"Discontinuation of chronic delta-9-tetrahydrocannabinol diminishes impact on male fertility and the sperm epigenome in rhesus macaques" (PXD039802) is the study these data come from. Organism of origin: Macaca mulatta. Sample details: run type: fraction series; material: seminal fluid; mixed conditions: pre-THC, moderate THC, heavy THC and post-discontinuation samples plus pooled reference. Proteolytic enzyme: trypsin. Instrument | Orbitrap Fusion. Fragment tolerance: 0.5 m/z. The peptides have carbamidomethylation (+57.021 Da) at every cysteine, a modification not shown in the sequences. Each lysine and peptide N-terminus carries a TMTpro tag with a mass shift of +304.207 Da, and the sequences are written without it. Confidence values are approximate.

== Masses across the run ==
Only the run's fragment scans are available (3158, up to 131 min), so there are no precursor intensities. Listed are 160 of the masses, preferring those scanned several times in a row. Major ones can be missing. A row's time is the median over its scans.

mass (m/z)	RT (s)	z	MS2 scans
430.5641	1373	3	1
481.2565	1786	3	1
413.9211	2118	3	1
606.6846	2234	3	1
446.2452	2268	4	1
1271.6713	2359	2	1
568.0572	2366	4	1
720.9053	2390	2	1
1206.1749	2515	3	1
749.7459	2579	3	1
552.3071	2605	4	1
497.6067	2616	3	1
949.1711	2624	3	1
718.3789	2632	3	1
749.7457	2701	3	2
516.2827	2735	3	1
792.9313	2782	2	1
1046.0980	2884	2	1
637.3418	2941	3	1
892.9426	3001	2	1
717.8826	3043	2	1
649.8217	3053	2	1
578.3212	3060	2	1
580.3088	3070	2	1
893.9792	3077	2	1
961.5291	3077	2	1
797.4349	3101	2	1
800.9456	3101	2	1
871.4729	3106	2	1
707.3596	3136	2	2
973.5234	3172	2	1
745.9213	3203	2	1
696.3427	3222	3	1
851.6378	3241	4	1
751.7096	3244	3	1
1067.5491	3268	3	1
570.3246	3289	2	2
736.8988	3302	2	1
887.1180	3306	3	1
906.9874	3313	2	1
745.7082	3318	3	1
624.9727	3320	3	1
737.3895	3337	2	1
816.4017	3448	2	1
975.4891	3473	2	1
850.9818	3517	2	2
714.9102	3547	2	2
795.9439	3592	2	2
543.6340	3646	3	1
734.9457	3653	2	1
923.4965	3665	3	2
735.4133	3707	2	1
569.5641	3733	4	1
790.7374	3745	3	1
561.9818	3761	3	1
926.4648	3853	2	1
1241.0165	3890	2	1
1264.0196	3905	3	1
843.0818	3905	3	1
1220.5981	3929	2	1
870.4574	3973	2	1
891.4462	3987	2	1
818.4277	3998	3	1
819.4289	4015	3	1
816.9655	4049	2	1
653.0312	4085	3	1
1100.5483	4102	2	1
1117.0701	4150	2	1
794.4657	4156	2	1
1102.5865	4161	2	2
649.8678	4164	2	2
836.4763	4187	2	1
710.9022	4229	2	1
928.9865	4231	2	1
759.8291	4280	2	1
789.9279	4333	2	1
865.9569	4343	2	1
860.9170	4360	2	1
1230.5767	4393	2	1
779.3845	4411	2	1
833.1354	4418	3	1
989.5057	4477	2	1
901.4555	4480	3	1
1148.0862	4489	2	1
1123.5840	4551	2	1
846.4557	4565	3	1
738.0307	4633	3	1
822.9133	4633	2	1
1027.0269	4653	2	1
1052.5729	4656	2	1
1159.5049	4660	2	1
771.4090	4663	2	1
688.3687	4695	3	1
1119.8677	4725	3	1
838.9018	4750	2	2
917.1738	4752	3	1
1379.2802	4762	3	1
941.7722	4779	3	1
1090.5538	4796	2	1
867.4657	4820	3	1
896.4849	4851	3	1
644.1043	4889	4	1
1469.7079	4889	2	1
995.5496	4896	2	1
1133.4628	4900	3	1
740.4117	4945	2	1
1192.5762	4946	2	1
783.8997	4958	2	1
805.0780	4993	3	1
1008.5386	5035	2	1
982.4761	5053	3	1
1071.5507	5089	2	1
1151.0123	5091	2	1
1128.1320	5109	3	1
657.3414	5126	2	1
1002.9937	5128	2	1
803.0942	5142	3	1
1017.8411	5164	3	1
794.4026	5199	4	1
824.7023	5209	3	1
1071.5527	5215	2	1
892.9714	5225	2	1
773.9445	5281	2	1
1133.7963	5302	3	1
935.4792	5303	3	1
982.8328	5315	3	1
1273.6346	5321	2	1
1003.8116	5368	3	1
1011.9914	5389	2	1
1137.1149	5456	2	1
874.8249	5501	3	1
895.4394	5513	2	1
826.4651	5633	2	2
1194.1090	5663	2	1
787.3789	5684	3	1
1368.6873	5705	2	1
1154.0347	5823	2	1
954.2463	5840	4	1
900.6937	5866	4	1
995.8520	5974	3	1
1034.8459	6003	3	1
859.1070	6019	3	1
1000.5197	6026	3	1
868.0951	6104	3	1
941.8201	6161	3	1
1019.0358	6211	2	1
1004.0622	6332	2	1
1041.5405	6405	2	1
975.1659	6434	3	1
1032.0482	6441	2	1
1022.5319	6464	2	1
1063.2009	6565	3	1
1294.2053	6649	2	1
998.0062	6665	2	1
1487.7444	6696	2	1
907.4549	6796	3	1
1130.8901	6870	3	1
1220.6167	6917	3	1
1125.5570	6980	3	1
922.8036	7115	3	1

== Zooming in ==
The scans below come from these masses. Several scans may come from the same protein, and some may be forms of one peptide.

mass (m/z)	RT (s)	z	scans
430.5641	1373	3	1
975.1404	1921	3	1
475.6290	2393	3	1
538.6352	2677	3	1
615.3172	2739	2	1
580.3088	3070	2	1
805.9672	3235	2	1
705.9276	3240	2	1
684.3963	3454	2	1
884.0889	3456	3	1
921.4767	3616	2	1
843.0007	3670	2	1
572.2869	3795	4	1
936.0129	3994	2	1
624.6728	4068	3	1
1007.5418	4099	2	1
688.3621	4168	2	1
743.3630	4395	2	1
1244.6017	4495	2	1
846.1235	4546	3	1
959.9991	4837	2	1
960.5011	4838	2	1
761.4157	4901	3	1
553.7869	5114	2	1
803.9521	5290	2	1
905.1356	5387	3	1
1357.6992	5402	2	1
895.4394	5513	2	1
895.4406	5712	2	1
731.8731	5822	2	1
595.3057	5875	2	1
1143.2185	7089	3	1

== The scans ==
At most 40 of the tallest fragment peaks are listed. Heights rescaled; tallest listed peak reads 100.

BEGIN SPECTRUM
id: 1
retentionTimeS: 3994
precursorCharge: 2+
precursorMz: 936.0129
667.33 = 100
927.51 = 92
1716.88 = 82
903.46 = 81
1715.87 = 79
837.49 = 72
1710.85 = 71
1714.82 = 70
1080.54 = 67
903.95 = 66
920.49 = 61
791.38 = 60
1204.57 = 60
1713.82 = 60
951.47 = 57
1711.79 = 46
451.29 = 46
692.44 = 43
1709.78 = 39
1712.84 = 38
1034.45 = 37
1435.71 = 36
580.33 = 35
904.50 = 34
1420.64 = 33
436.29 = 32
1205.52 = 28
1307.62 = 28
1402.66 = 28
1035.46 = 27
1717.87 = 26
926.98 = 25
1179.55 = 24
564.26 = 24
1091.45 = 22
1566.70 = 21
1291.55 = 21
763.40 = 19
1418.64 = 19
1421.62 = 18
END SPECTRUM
Best candidate: MQQVENGLSEK (99%)
Ions assigned: 451.29: y1 +K | 580.33: y2 +E | 667.33: y3 +S | 837.49: y5 +GL | 951.47: y6 +N | 1080.54: y7 +E | 1179.55: y8 +V | 1307.62: y9 +Q | 1435.71: y10 +Q | 436.29: b1 +M | 564.26: b2 +Q | 692.44: b3 +Q | 791.38: b4 +V | 920.49: b5 +E | 1034.45: b6 +N | 1091.45: b7 +G | 1204.57: b8 +L | 1291.55: b9 +S | 1420.64: b10 +E | 1418.64: y10-NH3 | 1402.66: b10-H2O | 763.40: a4 or y4-NH3 | 926.98: prec-H2O++ | 1035.46: b6 iso1 | 1205.52: b8 iso1 | 1421.62: b10 iso1

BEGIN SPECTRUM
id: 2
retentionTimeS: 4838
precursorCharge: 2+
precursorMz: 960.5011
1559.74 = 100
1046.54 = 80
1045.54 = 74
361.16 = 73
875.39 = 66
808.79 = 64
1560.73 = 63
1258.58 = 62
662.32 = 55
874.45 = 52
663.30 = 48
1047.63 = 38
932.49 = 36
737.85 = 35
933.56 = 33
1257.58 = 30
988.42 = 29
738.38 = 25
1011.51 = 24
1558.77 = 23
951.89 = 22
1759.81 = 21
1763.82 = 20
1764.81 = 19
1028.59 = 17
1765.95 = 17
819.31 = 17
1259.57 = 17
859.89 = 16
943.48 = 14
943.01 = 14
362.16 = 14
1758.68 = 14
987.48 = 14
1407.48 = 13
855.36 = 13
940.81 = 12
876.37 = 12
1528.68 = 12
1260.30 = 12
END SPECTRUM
Best candidate: SNANQILPDSVDWR picked at isotope +1 (85%)
Ions assigned: 361.16: y2 +WR | 662.32: y5 +SVD | 874.45: y7 +PD | 987.48: y8 +L | 819.31: b5 | 932.49: b6 +I | 1045.54: b7 +L | 1257.58: b9 +PD | 1558.77: b12 +SVD | 1028.59: b7-NH3 | 362.16: y2 iso1

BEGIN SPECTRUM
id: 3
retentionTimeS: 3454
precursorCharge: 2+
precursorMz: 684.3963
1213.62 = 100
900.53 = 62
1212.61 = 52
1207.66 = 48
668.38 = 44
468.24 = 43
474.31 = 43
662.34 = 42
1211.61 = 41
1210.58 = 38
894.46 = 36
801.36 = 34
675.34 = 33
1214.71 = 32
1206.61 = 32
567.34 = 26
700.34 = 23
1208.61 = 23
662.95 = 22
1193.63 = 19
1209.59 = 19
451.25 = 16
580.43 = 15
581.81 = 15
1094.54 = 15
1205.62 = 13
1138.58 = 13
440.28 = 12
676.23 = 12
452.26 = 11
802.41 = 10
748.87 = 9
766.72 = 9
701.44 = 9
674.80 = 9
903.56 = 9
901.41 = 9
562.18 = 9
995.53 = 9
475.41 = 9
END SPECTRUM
Best candidate: YVTPETVVR (99%)
Ions assigned: 474.31: y4 | 700.34: y6 +PE | 801.36: y7 +T | 900.53: y8 +V | 451.25: y8++ | 468.24: b1 +Y | 567.34: b2 +V | 668.38: b3 +T | 894.46: b5 +PE | 995.53: b6 +T | 1094.54: b7 +V | 1193.63: b8 +V | 440.28: a1 | 675.34: prec-H2O++ | 475.41: y4 iso1 | 701.44: y6 iso1 | 802.41: y7 iso1 | 901.41: y8 iso1

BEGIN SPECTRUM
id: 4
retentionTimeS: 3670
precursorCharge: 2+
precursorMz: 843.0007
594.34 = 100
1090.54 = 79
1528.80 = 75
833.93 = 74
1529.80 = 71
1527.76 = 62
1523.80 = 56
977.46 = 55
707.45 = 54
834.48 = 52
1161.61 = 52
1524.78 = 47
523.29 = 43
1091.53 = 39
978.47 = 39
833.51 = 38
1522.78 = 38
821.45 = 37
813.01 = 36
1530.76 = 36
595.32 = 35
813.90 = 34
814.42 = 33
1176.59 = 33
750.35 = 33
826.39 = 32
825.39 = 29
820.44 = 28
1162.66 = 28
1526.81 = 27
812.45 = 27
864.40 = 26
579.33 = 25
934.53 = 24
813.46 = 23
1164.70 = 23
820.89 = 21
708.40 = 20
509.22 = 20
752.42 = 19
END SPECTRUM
Best candidate: SETELLLSGK (99%)
Ions assigned: 821.45: y5 | 934.53: y6 +L | 1164.70: y8 +TE | 864.40: b5 | 977.46: b6 +L | 1090.54: b7 +L | 594.34: a3 | 833.93: prec-H2O++ | 978.47: b6 iso1 | 1091.53: b7 iso1

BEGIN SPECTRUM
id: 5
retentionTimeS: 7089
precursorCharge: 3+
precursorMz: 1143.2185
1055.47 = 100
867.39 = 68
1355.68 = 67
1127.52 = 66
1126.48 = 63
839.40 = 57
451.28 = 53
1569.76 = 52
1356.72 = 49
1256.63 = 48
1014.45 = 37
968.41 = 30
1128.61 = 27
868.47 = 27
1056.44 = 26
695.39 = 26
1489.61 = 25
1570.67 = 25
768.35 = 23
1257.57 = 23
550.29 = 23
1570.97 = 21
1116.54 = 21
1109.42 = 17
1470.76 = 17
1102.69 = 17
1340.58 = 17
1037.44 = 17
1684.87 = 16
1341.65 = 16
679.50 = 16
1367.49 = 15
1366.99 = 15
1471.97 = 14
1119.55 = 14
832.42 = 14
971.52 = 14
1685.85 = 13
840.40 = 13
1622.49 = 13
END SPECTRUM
Best candidate: YSNVVFLEVDVDDCQDVASECEVK (99%)
Ions assigned: 451.28: y1 +K | 550.29: y2 +V | 679.50: y3 +E | 839.40: y4 +C | 968.41: y5 +E | 1055.47: y6 +S | 1126.48: y7 +A | 1340.58: y9 +DV | 768.35: b4 | 867.39: b5 +V | 1014.45: b6 +F | 1127.52: b7 +L | 1256.63: b8 +E | 1355.68: b9 +V | 1470.76: b10 +D | 1569.76: b11 +V | 1684.87: b12 +D | 1489.61: b23++ | 971.52: b14-H2O++ | 1037.44: y6-H2O or y15++ | 1109.42: y7-NH3 or b7-H2O | 840.40: y4 iso1 | 868.47: b5 iso1 | 1056.44: y6 iso1 | 1128.61: b7 iso1 | 1257.57: b8 iso1 | 1341.65: y9 iso1 | 1356.72: b9 iso1 | 1570.67: b11 iso1 | 1685.85: b12 iso1

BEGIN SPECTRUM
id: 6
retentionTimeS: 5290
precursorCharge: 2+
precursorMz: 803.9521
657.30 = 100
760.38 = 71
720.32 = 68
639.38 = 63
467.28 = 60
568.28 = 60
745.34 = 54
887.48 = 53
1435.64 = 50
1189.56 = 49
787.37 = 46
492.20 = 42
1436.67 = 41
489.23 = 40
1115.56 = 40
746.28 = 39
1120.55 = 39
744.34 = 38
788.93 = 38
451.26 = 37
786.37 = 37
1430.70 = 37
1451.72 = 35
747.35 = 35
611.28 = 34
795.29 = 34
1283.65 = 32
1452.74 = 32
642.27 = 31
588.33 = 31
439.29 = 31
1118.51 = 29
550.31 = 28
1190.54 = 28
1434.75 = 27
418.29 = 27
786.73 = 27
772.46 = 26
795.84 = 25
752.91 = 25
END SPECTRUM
Best candidate: IAVIADLDTESR (99%)
Ions assigned: 492.20: y4 | 720.32: y6 +LD | 1118.51: y10 | 1189.56: y11 +A | 418.29: b1 +I | 489.23: b2 +A | 588.33: b3 +V | 772.46: b5 +IA | 887.48: b6 +D | 1115.56: b8 +LD | 795.84: prec-NH3++ | 1190.54: y11 iso1

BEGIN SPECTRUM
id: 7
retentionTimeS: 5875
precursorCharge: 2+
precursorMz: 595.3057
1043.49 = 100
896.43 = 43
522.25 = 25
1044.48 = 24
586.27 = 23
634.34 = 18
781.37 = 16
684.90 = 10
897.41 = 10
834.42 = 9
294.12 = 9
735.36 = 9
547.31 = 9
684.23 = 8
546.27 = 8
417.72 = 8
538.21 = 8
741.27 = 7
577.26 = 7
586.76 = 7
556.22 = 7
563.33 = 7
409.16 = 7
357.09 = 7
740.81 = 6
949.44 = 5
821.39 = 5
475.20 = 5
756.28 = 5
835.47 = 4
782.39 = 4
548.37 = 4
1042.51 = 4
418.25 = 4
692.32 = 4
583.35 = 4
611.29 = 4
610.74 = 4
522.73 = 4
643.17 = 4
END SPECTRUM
Best candidate: ELSFDFQ (99%)
Ions assigned: 294.12: y2 +FQ | 409.16: y3 +D | 556.22: y4 +F | 643.17: y5 +S | 756.28: y6 +L | 547.31: b2 +EL | 634.34: b3 +S | 781.37: b4 +F | 896.43: b5 +D | 1043.49: b6 +F | 538.21: y4-H2O | 586.27: prec-H2O++ | 548.37: b2 iso1 | 782.39: b4 iso1 | 897.41: b5 iso1 | 1044.48: b6 iso1

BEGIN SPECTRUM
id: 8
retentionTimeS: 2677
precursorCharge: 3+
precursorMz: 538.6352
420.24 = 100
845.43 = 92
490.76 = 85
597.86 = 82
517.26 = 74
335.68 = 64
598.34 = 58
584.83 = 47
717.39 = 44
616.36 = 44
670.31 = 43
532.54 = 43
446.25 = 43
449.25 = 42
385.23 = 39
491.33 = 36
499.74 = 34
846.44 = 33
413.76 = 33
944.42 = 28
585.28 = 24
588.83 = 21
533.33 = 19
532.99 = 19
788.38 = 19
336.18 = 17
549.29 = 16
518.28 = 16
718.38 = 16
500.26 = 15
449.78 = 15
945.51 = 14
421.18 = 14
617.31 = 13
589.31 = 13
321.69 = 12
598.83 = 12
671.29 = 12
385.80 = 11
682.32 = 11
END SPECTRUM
Best candidate: DLHVGATVAPSSR (99%)
Ions assigned: 446.25: y4 | 517.26: y5 +A | 616.36: y6 +V | 717.39: y7 +T | 788.38: y8 +A | 845.43: y9 +G | 944.42: y10 +V | 597.86: y12++ +LH | 420.24: b1 +D | 670.31: b3 +LH | 335.68: b3++ | 385.23: b4++ +V | 413.76: b5++ +G | 449.25: b6++ +A | 499.74: b7++ +T | 549.29: b8++ +V | 584.83: b9++ +A | 588.83: y12-H2O++ | 421.18: b1 iso1 | 518.28: y5 iso1 | 617.31: y6 iso1 | 671.29: b3 iso1 | 718.38: y7 iso1 | 846.44: y9 iso1 | 945.51: y10 iso1

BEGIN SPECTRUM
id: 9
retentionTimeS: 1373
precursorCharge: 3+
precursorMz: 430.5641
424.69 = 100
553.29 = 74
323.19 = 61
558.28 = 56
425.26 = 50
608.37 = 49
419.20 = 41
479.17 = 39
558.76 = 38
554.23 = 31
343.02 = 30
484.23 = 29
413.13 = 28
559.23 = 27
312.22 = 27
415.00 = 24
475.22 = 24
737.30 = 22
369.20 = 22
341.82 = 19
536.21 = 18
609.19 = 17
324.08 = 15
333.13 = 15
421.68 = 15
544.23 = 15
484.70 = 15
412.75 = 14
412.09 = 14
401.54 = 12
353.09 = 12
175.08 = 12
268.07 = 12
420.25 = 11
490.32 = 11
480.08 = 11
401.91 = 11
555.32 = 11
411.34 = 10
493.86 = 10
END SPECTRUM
Best candidate: SSEEQLHR (99%)
Ions assigned: 175.08: y1 +R | 312.22: y2 +H | 425.26: y3 +L | 553.29: y4 +Q | 341.82: y5++ +E | 479.17: b2 +SS | 608.37: b3 +E | 737.30: b4 +E | 369.20: b4++ | 558.28: b7++ +QLH | 424.69: prec-H2O+++ | 480.08: b2 iso1 | 554.23: y4 iso1 | 609.19: b3 iso1

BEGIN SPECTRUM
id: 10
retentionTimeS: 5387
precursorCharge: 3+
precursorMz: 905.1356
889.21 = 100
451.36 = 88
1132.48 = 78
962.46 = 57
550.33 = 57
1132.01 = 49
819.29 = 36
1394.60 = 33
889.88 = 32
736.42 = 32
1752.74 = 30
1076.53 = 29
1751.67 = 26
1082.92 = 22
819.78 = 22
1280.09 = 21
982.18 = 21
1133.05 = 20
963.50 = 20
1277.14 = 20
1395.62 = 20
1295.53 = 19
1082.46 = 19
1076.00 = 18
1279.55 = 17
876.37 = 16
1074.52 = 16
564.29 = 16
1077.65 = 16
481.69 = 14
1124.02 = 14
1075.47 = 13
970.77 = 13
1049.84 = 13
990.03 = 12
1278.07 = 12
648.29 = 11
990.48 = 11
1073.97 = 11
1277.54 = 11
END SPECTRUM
Best candidate: EWTTTTGDVVNENPEWVK (90%)
Ions assigned: 451.36: y1 +K | 550.33: y2 +V | 736.42: y3 +W | 962.46: y5 +PE | 481.69: y5++ | 1076.53: y6 +N | 1295.53: b9 | 648.29: b9++ | 1394.60: b10 +V | 819.29: b12++ +NE | 1751.67: b13 +N | 876.37: b13++ | 1082.92: b16++ +PEW | 1132.48: b17++ +V | 1277.54: b9-H2O | 1073.97: b16-H2O++ or b16-NH3++ | 963.50: y5 iso1 | 1077.65: y6 iso1 | 1395.62: b10 iso1 | 1752.74: b13 iso1

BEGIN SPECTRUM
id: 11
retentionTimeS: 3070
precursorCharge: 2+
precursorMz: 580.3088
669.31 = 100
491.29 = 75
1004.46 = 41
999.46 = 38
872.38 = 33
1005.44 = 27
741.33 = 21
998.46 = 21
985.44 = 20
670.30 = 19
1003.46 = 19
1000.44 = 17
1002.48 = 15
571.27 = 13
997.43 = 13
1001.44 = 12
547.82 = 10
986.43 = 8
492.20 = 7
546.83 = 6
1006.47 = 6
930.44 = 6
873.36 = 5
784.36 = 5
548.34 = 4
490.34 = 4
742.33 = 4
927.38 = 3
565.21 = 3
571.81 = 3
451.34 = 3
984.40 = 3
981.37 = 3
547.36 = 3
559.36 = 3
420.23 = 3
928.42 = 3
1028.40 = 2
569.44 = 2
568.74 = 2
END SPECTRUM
Best candidate: ADSYMIR (98%)
Ions assigned: 669.31: y5 | 784.36: y6 +D | 491.29: b2 +AD | 741.33: b4 +SY | 872.38: b5 +M | 985.44: b6 +I | 565.21: y4-NH3 | 571.27: prec-H2O++ | 492.20: b2 iso1 | 670.30: y5 iso1 | 742.33: b4 iso1 | 873.36: b5 iso1 | 986.43: b6 iso1

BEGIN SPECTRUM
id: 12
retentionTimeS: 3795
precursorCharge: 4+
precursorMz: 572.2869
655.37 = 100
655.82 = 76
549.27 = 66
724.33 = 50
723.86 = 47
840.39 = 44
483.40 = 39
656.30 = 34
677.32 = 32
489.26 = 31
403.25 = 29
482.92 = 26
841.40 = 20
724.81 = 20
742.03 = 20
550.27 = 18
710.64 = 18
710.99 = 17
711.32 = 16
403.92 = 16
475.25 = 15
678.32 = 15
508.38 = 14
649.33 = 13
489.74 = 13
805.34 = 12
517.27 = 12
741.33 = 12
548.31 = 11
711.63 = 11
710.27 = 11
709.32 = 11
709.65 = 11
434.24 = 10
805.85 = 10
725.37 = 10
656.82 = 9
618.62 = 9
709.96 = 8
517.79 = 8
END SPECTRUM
Best candidate: EDQYHYLLDRNLSCR (99%)
Ions assigned: 649.33: y5 | 655.37: y10++ | 724.33: y11++ +H | 434.24: b1 +E | 549.27: b2 +D | 677.32: b3 +Q | 840.39: b4 +Y | 489.26: b5++ +H | 741.33: b9++ | 517.27: y8++ or y4-H2O | 805.34: y6 or y12++ | 550.27: b2 iso1 | 678.32: b3 iso1 | 841.40: b4 iso1

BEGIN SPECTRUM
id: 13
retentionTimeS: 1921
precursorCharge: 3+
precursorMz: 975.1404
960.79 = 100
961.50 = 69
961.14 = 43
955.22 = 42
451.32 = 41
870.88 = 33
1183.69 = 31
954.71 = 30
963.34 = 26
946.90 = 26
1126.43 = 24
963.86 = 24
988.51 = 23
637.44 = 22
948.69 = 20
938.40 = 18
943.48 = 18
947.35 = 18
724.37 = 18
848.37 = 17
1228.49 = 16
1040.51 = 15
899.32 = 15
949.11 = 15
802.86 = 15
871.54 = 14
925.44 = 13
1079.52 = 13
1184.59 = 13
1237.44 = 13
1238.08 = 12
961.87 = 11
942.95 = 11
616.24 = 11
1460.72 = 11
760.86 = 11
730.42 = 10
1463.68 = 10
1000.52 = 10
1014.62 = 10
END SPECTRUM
Best candidate: HSSGGGSR(cit)GGSSSGGGYGSGGGGSSSVK (40%)
Ions assigned: 451.32: y1 +K | 637.44: y3 +SV | 724.37: y4 +S | 925.44: y7 +GGS | 1183.69: y11 | 1460.72: y14 +GGY | 802.86: y16++ +SG | 946.90: y20++ | 616.24: b3 +HSS | 730.42: b5 +GG | 1463.68: b14 | 760.86: b15++ +G | 870.88: b17++ +GY | 899.32: b18++ +G | 942.95: b19++ +S | 1237.44: b27++ | 1014.62: b8-NH3 | 1126.43: y10 or y24++ | 1228.49: b27-NH3++ or b27-H2O++ | 1184.59: y11 iso1

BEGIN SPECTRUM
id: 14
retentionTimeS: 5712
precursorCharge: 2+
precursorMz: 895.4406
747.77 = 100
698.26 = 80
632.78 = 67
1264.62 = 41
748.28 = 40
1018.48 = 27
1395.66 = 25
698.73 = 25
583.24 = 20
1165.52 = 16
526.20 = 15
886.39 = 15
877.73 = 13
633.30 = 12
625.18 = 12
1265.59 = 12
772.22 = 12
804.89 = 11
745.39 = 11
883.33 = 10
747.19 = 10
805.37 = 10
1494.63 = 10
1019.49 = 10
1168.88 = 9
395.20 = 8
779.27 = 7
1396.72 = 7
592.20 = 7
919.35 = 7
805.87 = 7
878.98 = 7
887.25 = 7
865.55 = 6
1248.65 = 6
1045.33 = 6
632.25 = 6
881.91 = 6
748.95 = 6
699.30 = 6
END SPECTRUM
Best candidate: NLDSNAVM(ox)VMVNY (99%)
Ions assigned: 395.20: y3 +VNY | 526.20: y4 +M | 625.18: y5 +V | 772.22: y6 +M(ox) | 919.35: b6 | 1018.48: b7 +V | 1165.52: b8 +M(ox) | 1264.62: b9 +V | 1395.66: b10 +M | 1494.63: b11 +V | 886.39: prec-H2O++ | 1019.49: b7 iso1 | 1265.59: b9 iso1 | 1396.72: b10 iso1

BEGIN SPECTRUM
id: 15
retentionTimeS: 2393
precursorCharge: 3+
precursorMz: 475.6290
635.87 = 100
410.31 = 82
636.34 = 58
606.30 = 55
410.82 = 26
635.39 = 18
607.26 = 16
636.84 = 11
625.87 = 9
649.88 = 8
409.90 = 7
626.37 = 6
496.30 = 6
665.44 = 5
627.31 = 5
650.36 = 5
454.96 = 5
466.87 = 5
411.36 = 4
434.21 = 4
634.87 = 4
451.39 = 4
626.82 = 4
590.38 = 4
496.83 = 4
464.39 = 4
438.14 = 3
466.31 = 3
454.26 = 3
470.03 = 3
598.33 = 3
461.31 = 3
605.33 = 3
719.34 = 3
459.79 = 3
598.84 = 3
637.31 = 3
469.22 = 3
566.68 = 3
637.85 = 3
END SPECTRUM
Best candidate: EDGLVKR (95%)
Ions assigned: 410.31: y4++ | 434.21: b1 +E | 606.30: b3 +DG | 719.34: b4 +L | 625.87: b6++ +VK

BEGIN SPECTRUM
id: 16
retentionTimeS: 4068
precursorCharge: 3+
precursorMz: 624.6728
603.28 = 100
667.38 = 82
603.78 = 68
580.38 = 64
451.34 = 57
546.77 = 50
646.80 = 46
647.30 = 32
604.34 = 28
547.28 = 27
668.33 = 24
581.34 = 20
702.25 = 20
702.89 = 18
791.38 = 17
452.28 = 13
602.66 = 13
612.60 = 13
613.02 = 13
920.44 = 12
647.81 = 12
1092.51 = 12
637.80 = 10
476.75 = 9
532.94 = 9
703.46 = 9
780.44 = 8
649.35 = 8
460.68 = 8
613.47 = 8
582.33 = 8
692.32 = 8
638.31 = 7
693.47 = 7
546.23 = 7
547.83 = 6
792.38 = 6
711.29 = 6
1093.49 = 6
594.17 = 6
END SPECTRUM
Compared with scan 1, this peptide measures about 0.99 Da heavier. Recurring here: that scan's b3, b4, b5, y1, y2 and y3.
Best candidate: MQQVEN(deam)GLSEK (95%)
Ions assigned: 451.34: y1 +K | 580.38: y2 +E | 667.38: y3 +S | 780.44: y4 +L | 476.75: y6++ +N(deam)G | 692.32: b3 +MQQ | 791.38: b4 +V | 920.44: b5 +E | 460.68: b5++ | 1092.51: b7 +N(deam)G | 546.77: b7++ | 603.28: b8++ +L | 646.80: b9++ +S | 711.29: b10++ +E | 649.35: y3-H2O | 546.23: b2-H2O | 637.80: b9-H2O++ | 702.25: b10-H2O++ | 452.28: y1 iso1 | 581.34: y2 iso1 | 668.33: y3 iso1 | 792.38: b4 iso1 | 1093.49: b7 iso1

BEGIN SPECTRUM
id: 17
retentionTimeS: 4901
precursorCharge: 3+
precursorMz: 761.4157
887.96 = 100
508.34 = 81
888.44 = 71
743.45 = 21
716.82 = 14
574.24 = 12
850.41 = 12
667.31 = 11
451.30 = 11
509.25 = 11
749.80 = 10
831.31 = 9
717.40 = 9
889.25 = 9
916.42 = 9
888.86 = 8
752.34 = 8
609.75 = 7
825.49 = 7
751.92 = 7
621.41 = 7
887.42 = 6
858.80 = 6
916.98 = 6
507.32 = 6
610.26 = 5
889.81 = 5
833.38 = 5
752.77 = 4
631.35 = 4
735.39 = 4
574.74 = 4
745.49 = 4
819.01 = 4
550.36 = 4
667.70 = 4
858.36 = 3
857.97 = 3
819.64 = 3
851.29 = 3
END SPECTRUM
Best candidate: QVVDCQLADVN(deam)NIGK (85%); else QVVDCQLADVNN(deam)IGK (5%)
Ions assigned for the first candidate: 451.30: y1 +K | 508.34: y2 +G | 621.41: y3 +I | 735.39: y4 +N | 850.41: y5 +N(deam) | 631.35: b3 +QVV | 574.24: b7++ | 667.31: b9++ +AD | 716.82: b10++ +V | 831.31: b12++ +N(deam)N | 887.96: b13++ +I | 916.42: b14++ or y14-H2O++ | 509.25: y2 iso1 | 851.29: y5 iso1

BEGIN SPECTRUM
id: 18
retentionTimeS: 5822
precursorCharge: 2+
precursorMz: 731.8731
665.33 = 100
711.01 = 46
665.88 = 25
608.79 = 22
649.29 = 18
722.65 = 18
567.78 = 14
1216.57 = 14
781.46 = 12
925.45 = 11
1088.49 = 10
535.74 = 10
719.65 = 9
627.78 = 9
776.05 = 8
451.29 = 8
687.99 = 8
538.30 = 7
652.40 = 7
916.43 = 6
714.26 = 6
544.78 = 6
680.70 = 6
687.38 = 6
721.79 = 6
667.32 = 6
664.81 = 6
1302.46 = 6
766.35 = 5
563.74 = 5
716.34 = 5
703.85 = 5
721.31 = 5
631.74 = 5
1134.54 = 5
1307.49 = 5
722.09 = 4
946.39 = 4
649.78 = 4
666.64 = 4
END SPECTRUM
Best candidate: FSIEGSYQLD (99%)
Ions assigned: 538.30: y4 | 652.40: b3 +FSI | 781.46: b4 +E | 925.45: b6 +GS | 1088.49: b7 +Y | 1216.57: b8 +Q | 722.65: prec-H2O++

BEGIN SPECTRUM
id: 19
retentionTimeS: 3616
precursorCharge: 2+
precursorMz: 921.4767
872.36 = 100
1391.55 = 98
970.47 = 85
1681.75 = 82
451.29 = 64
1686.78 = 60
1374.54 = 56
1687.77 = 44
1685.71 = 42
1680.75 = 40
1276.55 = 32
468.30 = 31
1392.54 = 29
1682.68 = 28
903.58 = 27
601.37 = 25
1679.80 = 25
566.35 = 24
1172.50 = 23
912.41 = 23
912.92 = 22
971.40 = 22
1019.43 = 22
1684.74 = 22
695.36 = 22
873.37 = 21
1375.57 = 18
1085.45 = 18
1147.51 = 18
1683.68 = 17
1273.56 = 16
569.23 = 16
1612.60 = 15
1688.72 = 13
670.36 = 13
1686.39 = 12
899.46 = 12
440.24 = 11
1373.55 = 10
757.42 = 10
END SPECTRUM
Best candidate: YTTSDFQEDK (99%)
Ions assigned: 451.29: y1 +K | 566.35: y2 +D | 695.36: y3 +E | 970.47: y5 +FQ | 1085.45: y6 +D | 1172.50: y7 +S | 1273.56: y8 +T | 1374.54: y9 +T | 468.30: b1 +Y | 569.23: b2 +T | 670.36: b3 +T | 757.42: b4 +S | 872.36: b5 +D | 1019.43: b6 +F | 1147.51: b7 +Q | 1276.55: b8 +E | 1391.55: b9 +D | 1373.55: b9-H2O | 440.24: a1 | 912.41: prec-H2O++ | 873.37: b5 iso1 | 971.40: y5 iso1 | 1375.57: y9 iso1 | 1392.54: b9 iso1

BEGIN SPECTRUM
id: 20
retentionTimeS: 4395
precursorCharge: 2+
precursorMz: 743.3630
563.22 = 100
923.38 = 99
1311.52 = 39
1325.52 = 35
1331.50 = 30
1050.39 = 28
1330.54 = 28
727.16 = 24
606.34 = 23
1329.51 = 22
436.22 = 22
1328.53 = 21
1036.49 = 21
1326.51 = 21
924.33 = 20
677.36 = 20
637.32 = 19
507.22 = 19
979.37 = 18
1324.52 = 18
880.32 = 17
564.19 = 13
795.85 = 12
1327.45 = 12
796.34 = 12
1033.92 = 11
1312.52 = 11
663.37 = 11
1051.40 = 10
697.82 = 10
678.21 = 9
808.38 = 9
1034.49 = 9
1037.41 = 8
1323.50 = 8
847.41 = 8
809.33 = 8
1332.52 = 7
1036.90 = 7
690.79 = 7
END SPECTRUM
Best candidate: MAVAMDLCDR (99%)
Ions assigned: 563.22: y4 | 678.21: y5 +D | 880.32: y7 +AM | 979.37: y8 +V | 1050.39: y9 +A | 436.22: b1 +M | 507.22: b2 +A | 606.34: b3 +V | 677.36: b4 +A | 808.38: b5 +M | 923.38: b6 +D | 1036.49: b7 +L | 1311.52: b9 +CD | 564.19: y4 iso1 | 924.33: b6 iso1 | 1051.40: y9 iso1 | 1312.52: b9 iso1

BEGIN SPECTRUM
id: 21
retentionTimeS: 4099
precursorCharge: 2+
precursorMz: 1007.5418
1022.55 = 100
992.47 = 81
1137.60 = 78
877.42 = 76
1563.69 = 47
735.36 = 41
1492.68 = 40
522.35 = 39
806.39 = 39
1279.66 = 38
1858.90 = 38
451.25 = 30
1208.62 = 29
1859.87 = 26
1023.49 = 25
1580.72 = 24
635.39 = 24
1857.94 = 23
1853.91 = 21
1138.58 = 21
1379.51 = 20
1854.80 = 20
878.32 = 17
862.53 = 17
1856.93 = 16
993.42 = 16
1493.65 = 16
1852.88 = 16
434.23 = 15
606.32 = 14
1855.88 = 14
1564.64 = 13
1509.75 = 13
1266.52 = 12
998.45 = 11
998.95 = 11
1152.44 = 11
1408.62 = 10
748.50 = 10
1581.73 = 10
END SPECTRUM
Best candidate: EATEAAN(deam)CNLLAK (99%)
Ions assigned: 451.25: y1 +K | 522.35: y2 +A | 635.39: y3 +L | 748.50: y4 +L | 862.53: y5 +N | 1022.55: y6 +C | 1137.60: y7 +N(deam) | 1208.62: y8 +A | 1279.66: y9 +A | 1408.62: y10 +E | 1509.75: y11 +T | 1580.72: y12 +A | 434.23: b1 +E | 606.32: b3 +AT | 735.36: b4 +E | 806.39: b5 +A | 877.42: b6 +A | 992.47: b7 +N(deam) | 1152.44: b8 +C | 1266.52: b9 +N | 1379.51: b10 +L | 1492.68: b11 +L | 1563.69: b12 +A | 998.45: prec-H2O++ | 878.32: b6 iso1 | 993.42: b7 iso1 | 1023.49: y6 iso1 | 1138.58: y7 iso1 | 1493.65: b11 iso1 | 1564.64: b12 iso1 | 1581.73: y12 iso1

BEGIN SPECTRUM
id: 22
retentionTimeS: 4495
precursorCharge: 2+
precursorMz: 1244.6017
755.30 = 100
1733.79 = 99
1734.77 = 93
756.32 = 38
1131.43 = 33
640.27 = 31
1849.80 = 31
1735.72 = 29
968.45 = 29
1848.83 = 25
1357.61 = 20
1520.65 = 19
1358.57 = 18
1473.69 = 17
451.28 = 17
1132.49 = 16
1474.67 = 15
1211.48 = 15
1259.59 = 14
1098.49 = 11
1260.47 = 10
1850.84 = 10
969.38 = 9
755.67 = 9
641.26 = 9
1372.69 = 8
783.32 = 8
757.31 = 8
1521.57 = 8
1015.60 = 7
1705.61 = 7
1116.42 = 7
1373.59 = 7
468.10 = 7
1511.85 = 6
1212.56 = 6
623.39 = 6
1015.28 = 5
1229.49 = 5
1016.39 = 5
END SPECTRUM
Best candidate: YGDDPYTLQYGQCGDK (99%)
Ions assigned: 451.28: y1 +K | 623.39: y3 +GD | 783.32: y4 +C | 968.45: y6 +GQ | 1131.43: y7 +Y | 1259.59: y8 +Q | 1372.69: y9 +L | 1473.69: y10 +T | 1733.79: y12 +PY | 1848.83: y13 +D | 468.10: b1 +Y | 640.27: b3 +GD | 755.30: b4 +D | 1015.60: b6 +PY | 1116.42: b7 +T | 1229.49: b8 +L | 1357.61: b9 +Q | 1520.65: b10 +Y | 1705.61: b12 +GQ | 1098.49: b7-H2O | 1211.48: b8-H2O | 641.26: b3 iso1 | 969.38: y6 iso1 | 1132.49: y7 iso1 | 1260.47: y8 iso1 | 1358.57: b9 iso1 | 1373.59: y9 iso1 | 1474.67: y10 iso1 | 1521.57: b10 iso1 | 1734.77: y12 iso1 | 1849.80: y13 iso1

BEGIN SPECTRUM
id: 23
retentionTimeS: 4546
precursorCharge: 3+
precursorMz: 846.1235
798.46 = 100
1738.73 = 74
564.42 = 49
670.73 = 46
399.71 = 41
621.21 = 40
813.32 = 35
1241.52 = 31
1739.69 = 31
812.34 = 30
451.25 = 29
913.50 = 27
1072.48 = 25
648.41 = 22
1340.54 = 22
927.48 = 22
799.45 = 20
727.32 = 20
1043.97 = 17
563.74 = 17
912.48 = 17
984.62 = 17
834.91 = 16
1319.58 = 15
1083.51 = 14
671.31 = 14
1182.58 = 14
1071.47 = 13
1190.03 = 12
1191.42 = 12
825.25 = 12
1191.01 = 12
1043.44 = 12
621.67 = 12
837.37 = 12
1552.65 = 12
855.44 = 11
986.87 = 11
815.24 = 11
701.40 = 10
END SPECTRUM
Best candidate: QESYDQADVLVADPHLK (99%)
Ions assigned: 451.25: y1 +K | 564.42: y2 +L | 701.40: y3 +H | 798.46: y4 +P | 913.50: y5 +D | 984.62: y6 +A | 1083.51: y7 +V | 648.41: y9++ +VL | 927.48: b5 | 563.74: b7++ +QA | 1241.52: b8 +D | 621.67: b8++ | 1340.54: b9 +V | 670.73: b9++ | 727.32: b10++ +L | 1552.65: b11 +V | 1738.73: b13 +AD | 986.87: b15++ +PH | 1043.44: b16++ +L | 399.71: y8+++ or y4++ | 812.34: b4 or b12++ | 799.45: y4 iso1 | 1739.69: b13 iso1

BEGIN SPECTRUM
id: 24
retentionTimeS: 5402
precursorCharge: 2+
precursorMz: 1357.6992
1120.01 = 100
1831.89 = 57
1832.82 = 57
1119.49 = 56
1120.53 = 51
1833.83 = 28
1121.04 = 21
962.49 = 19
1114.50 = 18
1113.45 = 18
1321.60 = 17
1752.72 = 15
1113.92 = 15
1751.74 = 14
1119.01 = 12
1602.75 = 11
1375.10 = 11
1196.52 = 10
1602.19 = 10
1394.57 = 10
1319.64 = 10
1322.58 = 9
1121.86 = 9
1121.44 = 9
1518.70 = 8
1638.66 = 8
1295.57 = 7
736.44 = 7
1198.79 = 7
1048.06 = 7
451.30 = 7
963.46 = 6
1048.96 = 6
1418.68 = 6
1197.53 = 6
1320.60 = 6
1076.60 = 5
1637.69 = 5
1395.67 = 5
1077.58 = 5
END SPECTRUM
Best candidate: EWTTTTGDVVNENPEWVK picked at isotope +1 (75%); else EWTTTTGDVVNEN(deam)PEWVK (10%); else EWTTTTGDVVN(deam)ENPEWVK (5%)
Ions assigned for the first candidate: 451.30: y1 +K | 736.44: y3 +WV | 962.49: y5 +PE | 1076.60: y6 +N | 1319.64: y8 +NE | 1418.68: y9 +V | 1196.52: b8 | 1295.57: b9 +V | 1394.57: b10 +V | 1637.69: b12 +NE | 1751.74: b13 +N | 1831.89: b14-NH3 | 963.46: y5 iso1 | 1197.53: b8 iso1 | 1320.60: y8 iso1 | 1395.67: b10 iso1 | 1752.72: b13 iso1 | 1832.82: b14-NH3 iso1

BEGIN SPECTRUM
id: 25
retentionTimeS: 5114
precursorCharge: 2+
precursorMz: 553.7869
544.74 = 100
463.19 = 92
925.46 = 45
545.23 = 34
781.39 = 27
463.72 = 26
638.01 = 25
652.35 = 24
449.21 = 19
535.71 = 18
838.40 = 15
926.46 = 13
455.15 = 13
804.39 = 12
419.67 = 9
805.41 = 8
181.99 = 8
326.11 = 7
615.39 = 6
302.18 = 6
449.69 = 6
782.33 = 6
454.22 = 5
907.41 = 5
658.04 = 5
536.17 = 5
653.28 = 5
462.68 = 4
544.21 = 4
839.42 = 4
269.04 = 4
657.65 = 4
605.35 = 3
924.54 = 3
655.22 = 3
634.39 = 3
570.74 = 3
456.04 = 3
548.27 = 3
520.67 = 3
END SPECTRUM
Compared with scan 18, the neutral mass is about 356.17 Da lighter. Recurring here: that scan's b3, b4 and b6. Shifted by that mass: scan 18's y4 to 181.99 (y1 here).
Best candidate: FSIEGSY (99%)
Ions assigned: 181.99: y1 +Y | 269.04: y2 +S | 326.11: y3 +G | 455.15: y4 +E | 655.22: y6 +SI | 652.35: b3 +FSI | 781.39: b4 +E | 838.40: b5 +G | 925.46: b6 +S | 634.39: b3-H2O | 907.41: b6-H2O | 544.74: prec-H2O++ | 456.04: y4 iso1 | 653.28: b3 iso1 | 782.33: b4 iso1 | 839.42: b5 iso1 | 926.46: b6 iso1

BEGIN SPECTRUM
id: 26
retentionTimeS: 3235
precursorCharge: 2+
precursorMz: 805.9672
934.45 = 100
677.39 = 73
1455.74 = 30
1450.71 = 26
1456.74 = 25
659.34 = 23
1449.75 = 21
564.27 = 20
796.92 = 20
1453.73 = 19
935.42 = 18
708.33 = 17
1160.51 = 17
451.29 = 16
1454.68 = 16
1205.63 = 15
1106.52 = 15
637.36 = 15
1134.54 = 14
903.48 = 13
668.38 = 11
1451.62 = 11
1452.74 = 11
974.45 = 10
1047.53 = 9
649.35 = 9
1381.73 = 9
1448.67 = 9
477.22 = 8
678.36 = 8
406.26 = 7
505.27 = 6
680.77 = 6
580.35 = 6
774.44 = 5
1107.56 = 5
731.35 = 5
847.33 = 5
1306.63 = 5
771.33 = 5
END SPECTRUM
Best candidate: TASLPEAGEK (99%)
Ions assigned: 451.29: y1 +K | 580.35: y2 +E | 637.36: y3 +G | 708.33: y4 +A | 934.45: y6 +PE | 1047.53: y7 +L | 1134.54: y8 +S | 1205.63: y9 +A | 406.26: b1 +T | 477.22: b2 +A | 564.27: b3 +S | 677.39: b4 +L | 774.44: b5 +P | 903.48: b6 +E | 974.45: b7 +A | 1160.51: b9 +GE | 659.34: b4-H2O | 649.35: a4 | 796.92: prec-H2O++ | 678.36: b4 iso1 | 935.42: y6 iso1

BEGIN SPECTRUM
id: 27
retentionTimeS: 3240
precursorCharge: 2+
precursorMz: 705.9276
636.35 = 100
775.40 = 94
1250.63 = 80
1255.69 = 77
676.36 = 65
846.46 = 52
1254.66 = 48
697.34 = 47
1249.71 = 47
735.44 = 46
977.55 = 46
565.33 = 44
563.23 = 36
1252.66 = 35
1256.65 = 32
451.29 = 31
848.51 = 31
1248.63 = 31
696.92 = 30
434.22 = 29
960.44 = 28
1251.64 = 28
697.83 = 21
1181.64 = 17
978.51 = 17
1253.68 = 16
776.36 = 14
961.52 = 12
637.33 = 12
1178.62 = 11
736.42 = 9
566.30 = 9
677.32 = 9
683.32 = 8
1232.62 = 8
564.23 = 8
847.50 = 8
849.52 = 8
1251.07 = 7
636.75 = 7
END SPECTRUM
Best candidate: EEIGNLK (98%)
Ions assigned: 451.29: y1 +K | 735.44: y4 +GNL | 848.51: y5 +I | 977.55: y6 +E | 434.22: b1 +E | 563.23: b2 +E | 676.36: b3 +I | 960.44: b6 +GNL | 697.34: prec-H2O++ | 677.32: b3 iso1 | 736.42: y4 iso1 | 849.52: y5 iso1 | 961.52: b6 iso1 | 978.51: y6 iso1

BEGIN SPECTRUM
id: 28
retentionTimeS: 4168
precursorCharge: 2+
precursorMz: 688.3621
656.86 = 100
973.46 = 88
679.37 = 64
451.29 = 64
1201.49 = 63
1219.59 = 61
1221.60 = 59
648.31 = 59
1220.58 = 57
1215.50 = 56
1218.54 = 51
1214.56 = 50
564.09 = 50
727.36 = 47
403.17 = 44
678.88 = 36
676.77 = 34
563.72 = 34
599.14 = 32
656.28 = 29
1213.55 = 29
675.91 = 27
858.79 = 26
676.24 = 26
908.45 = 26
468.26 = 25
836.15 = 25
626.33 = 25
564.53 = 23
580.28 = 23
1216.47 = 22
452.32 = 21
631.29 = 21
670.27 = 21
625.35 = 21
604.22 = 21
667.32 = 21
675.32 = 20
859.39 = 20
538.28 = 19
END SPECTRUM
Best candidate: YYLNDLDR (65%)
Ions assigned: 403.17: y3 +LDR | 908.45: y7 | 468.26: b1 +Y | 631.29: b2 +Y | 973.46: b5 +LND | 1201.49: b7 +LD | 679.37: prec-H2O++

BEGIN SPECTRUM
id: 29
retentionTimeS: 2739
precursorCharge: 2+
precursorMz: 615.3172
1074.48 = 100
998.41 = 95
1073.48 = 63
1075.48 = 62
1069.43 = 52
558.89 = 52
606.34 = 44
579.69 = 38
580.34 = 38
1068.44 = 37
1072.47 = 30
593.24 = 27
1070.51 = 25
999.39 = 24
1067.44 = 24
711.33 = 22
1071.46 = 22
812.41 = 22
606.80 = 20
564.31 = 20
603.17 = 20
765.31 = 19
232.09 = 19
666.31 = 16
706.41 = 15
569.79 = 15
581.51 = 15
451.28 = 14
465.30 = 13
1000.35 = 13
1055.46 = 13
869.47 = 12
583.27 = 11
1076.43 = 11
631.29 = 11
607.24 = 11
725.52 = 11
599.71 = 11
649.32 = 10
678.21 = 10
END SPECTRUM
Best candidate: CVFTGEGR (99%)
Ions assigned: 232.09: y2 +GR | 666.31: y6 | 765.31: y7 +V | 465.30: b1 +C | 564.31: b2 +V | 711.33: b3 +F | 812.41: b4 +T | 869.47: b5 +G | 998.41: b6 +E | 1055.46: b7 +G | 606.34: prec-H2O++ | 999.39: b6 iso1

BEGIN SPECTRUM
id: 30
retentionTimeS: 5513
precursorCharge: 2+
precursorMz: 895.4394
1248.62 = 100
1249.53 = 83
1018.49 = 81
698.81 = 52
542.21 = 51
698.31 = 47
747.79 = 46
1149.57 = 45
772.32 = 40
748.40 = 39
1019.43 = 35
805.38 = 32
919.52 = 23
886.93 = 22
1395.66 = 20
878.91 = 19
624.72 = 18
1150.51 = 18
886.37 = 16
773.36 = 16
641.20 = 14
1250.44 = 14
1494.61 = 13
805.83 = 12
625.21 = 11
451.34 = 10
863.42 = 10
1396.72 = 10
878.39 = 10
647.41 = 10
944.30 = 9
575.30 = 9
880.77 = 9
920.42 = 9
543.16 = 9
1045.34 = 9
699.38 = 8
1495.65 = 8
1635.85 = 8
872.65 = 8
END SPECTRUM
Same precursor as scan 14, but 3 min earlier. A modification may sit on another residue here, which would move the fragments between the two sites. Recurring here: that scan's b6, b7, b10, b11 and y6.
Best candidate: NLDSNAVMVM(ox)VNY (99%)
Ions assigned: 542.21: y4 | 641.20: y5 +V | 772.32: y6 +M | 647.41: b3 +NLD | 919.52: b6 +SNA | 1018.49: b7 +V | 1149.57: b8 +M | 1248.62: b9 +V | 1395.66: b10 +M(ox) | 1494.61: b11 +V | 886.37: prec-H2O++ | 543.16: y4 iso1 | 773.36: y6 iso1 | 920.42: b6 iso1 | 1019.43: b7 iso1 | 1150.51: b8 iso1 | 1249.53: b9 iso1 | 1396.72: b10 iso1 | 1495.65: b11 iso1

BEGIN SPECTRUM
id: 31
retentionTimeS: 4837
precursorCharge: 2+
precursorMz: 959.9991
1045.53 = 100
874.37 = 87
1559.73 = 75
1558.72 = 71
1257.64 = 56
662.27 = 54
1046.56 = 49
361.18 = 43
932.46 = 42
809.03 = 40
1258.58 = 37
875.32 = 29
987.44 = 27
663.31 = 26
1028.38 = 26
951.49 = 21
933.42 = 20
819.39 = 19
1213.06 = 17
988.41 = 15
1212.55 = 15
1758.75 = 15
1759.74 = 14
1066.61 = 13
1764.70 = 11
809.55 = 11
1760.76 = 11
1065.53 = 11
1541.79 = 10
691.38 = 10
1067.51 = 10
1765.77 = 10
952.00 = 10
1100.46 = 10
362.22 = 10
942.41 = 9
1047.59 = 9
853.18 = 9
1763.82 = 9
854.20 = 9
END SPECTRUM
Best candidate: SNANQILPDSVDWR (90%)
Ions assigned: 361.18: y2 +WR | 662.27: y5 +SVD | 874.37: y7 +PD | 987.44: y8 +L | 1100.46: y9 +I | 691.38: b4 | 819.39: b5 +Q | 932.46: b6 +I | 1045.53: b7 +L | 1257.64: b9 +PD | 1558.72: b12 +SVD | 1541.79: b12-NH3 | 362.22: y2 iso1 | 875.32: y7 iso1 | 933.42: b6 iso1 | 988.41: y8 iso1 | 1046.56: b7 iso1 | 1258.58: b9 iso1 | 1559.73: b12 iso1

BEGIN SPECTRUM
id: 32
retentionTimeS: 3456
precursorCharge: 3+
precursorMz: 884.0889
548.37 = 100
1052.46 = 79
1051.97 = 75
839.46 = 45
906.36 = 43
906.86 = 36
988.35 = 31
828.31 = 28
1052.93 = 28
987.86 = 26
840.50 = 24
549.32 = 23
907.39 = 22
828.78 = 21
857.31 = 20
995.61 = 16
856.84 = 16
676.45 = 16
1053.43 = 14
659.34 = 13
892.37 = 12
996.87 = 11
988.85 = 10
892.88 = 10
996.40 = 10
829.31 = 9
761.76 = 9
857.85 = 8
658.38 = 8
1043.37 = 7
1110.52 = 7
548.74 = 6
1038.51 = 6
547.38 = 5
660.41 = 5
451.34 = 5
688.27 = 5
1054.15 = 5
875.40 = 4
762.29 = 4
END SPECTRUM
Best candidate: ACHDQETCSFDGVYQPK (90%)
Ions assigned: 451.34: y1 +K | 548.37: y2 +P | 676.45: y3 +Q | 839.46: y4 +Y | 995.61: y6 +GV | 1110.52: y7 +D | 828.31: b11++ | 857.31: b12++ +G | 906.36: b13++ +V | 988.35: b14++ +Y | 1051.97: b15++ +Q | 658.38: y3-H2O | 659.34: y3-NH3 | 688.27: b9-H2O++ | 761.76: b10-H2O++ | 660.41: y3-NH3 iso1 | 840.50: y4 iso1

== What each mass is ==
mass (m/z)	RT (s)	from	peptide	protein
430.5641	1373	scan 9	SSEEQLHR	SERPINA5
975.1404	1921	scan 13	HSSGGGSR(cit)GGSSSGGGYGSGGGGSSSVK (only a guess)	KRT2 of Homo sapiens (or a close relative), a contaminant, if the peptide is right
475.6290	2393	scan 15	EDGLVKR	CAMP
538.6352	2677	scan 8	DLHVGATVAPSSR	SERPINA5
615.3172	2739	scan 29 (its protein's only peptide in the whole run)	CVFTGEGR	PAM (rests on one peptide)
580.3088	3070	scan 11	ADSYMIR	VWFA domain-containing protein (F6Q2F7)
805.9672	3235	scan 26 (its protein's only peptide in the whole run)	TASLPEAGEK	IDS (rests on one peptide)
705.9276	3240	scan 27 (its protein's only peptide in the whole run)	EEIGNLK	LINE-1 type transposase domain-containing protein 1 (A0A088QCF6) (rests on one peptide)
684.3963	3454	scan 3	YVTPETVVR	SERPINA5
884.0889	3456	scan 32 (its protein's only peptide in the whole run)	ACHDQETCSFDGVYQPK	ENTPD3 (rests on one peptide)
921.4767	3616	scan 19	YTTSDFQEDK	VWFA domain-containing protein (F6Q2F7)
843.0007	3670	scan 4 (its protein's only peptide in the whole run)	SETELLLSGK	DGKD (rests on one peptide)
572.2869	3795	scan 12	EDQYHYLLDRNLSCR	SERPINA5
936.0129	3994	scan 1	MQQVENGLSEK	SERPINA5
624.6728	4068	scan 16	MQQVEN(deam)GLSEK	SERPINA5
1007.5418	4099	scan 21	EATEAAN(deam)CNLLAK	AHSG
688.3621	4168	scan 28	YYLNDLDR (uncertain)	GNAQ, if the peptide is right
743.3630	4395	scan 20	MAVAMDLCDR	Sialate O-acetylesterase (G7NCV8)
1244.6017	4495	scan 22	YGDDPYTLQYGQCGDK	VWFA domain-containing protein (F6Q2F7)
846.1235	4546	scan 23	QESYDQADVLVADPHLK	VWFA domain-containing protein (F6Q2F7)
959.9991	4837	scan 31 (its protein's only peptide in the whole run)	SNANQILPDSVDWR	CTSS (rests on one peptide)
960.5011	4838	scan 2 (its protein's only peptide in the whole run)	SNANQILPDSVDWR picked at isotope +1	CTSS (rests on one peptide)
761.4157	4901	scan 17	QVVDCQLADVN(deam)NIGK (site uncertain)	LAP3
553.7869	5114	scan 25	FSIEGSY	SERPINA5
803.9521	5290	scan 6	IAVIADLDTESR	CANT1
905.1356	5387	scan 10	EWTTTTGDVVNENPEWVK	CANT1
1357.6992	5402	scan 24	EWTTTTGDVVNENPEWVK picked at isotope +1 (uncertain)	CANT1
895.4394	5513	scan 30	NLDSNAVMVM(ox)VNY	SERPINA5
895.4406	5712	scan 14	NLDSNAVM(ox)VMVNY	SERPINA5
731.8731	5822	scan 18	FSIEGSYQLD	SERPINA5
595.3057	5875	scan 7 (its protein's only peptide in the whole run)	ELSFDFQ	WARS1 (rests on one peptide)
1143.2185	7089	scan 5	YSNVVFLEVDVDDCQDVASECEVK	TXN

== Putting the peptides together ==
- Scans 1, 3, 8, 9, 12, 14, 16, 18, 25 and 30: 8 peptides of Serpin family A member 5 (SERPINA5, A0A5F8AF89). These scans cover residues 136-148, 205-212, 293-305, 327-335, 342-356, 378-388 and 409-418 of its 1039 residues.
- Scans 6, 10 and 24: 2 peptides of Soluble calcium-activated nucleotidase 1 (CANT1, A0A5F8ACC7). These scans cover residues 156-167 and 281-298 of its 450 residues.
- Scans 11, 19, 22 and 23: 4 peptides of VWFA domain-containing protein (LOC715292, F6Q2F7). These scans cover residues 136-168, 582-591 and 832-838 of its 944 residues.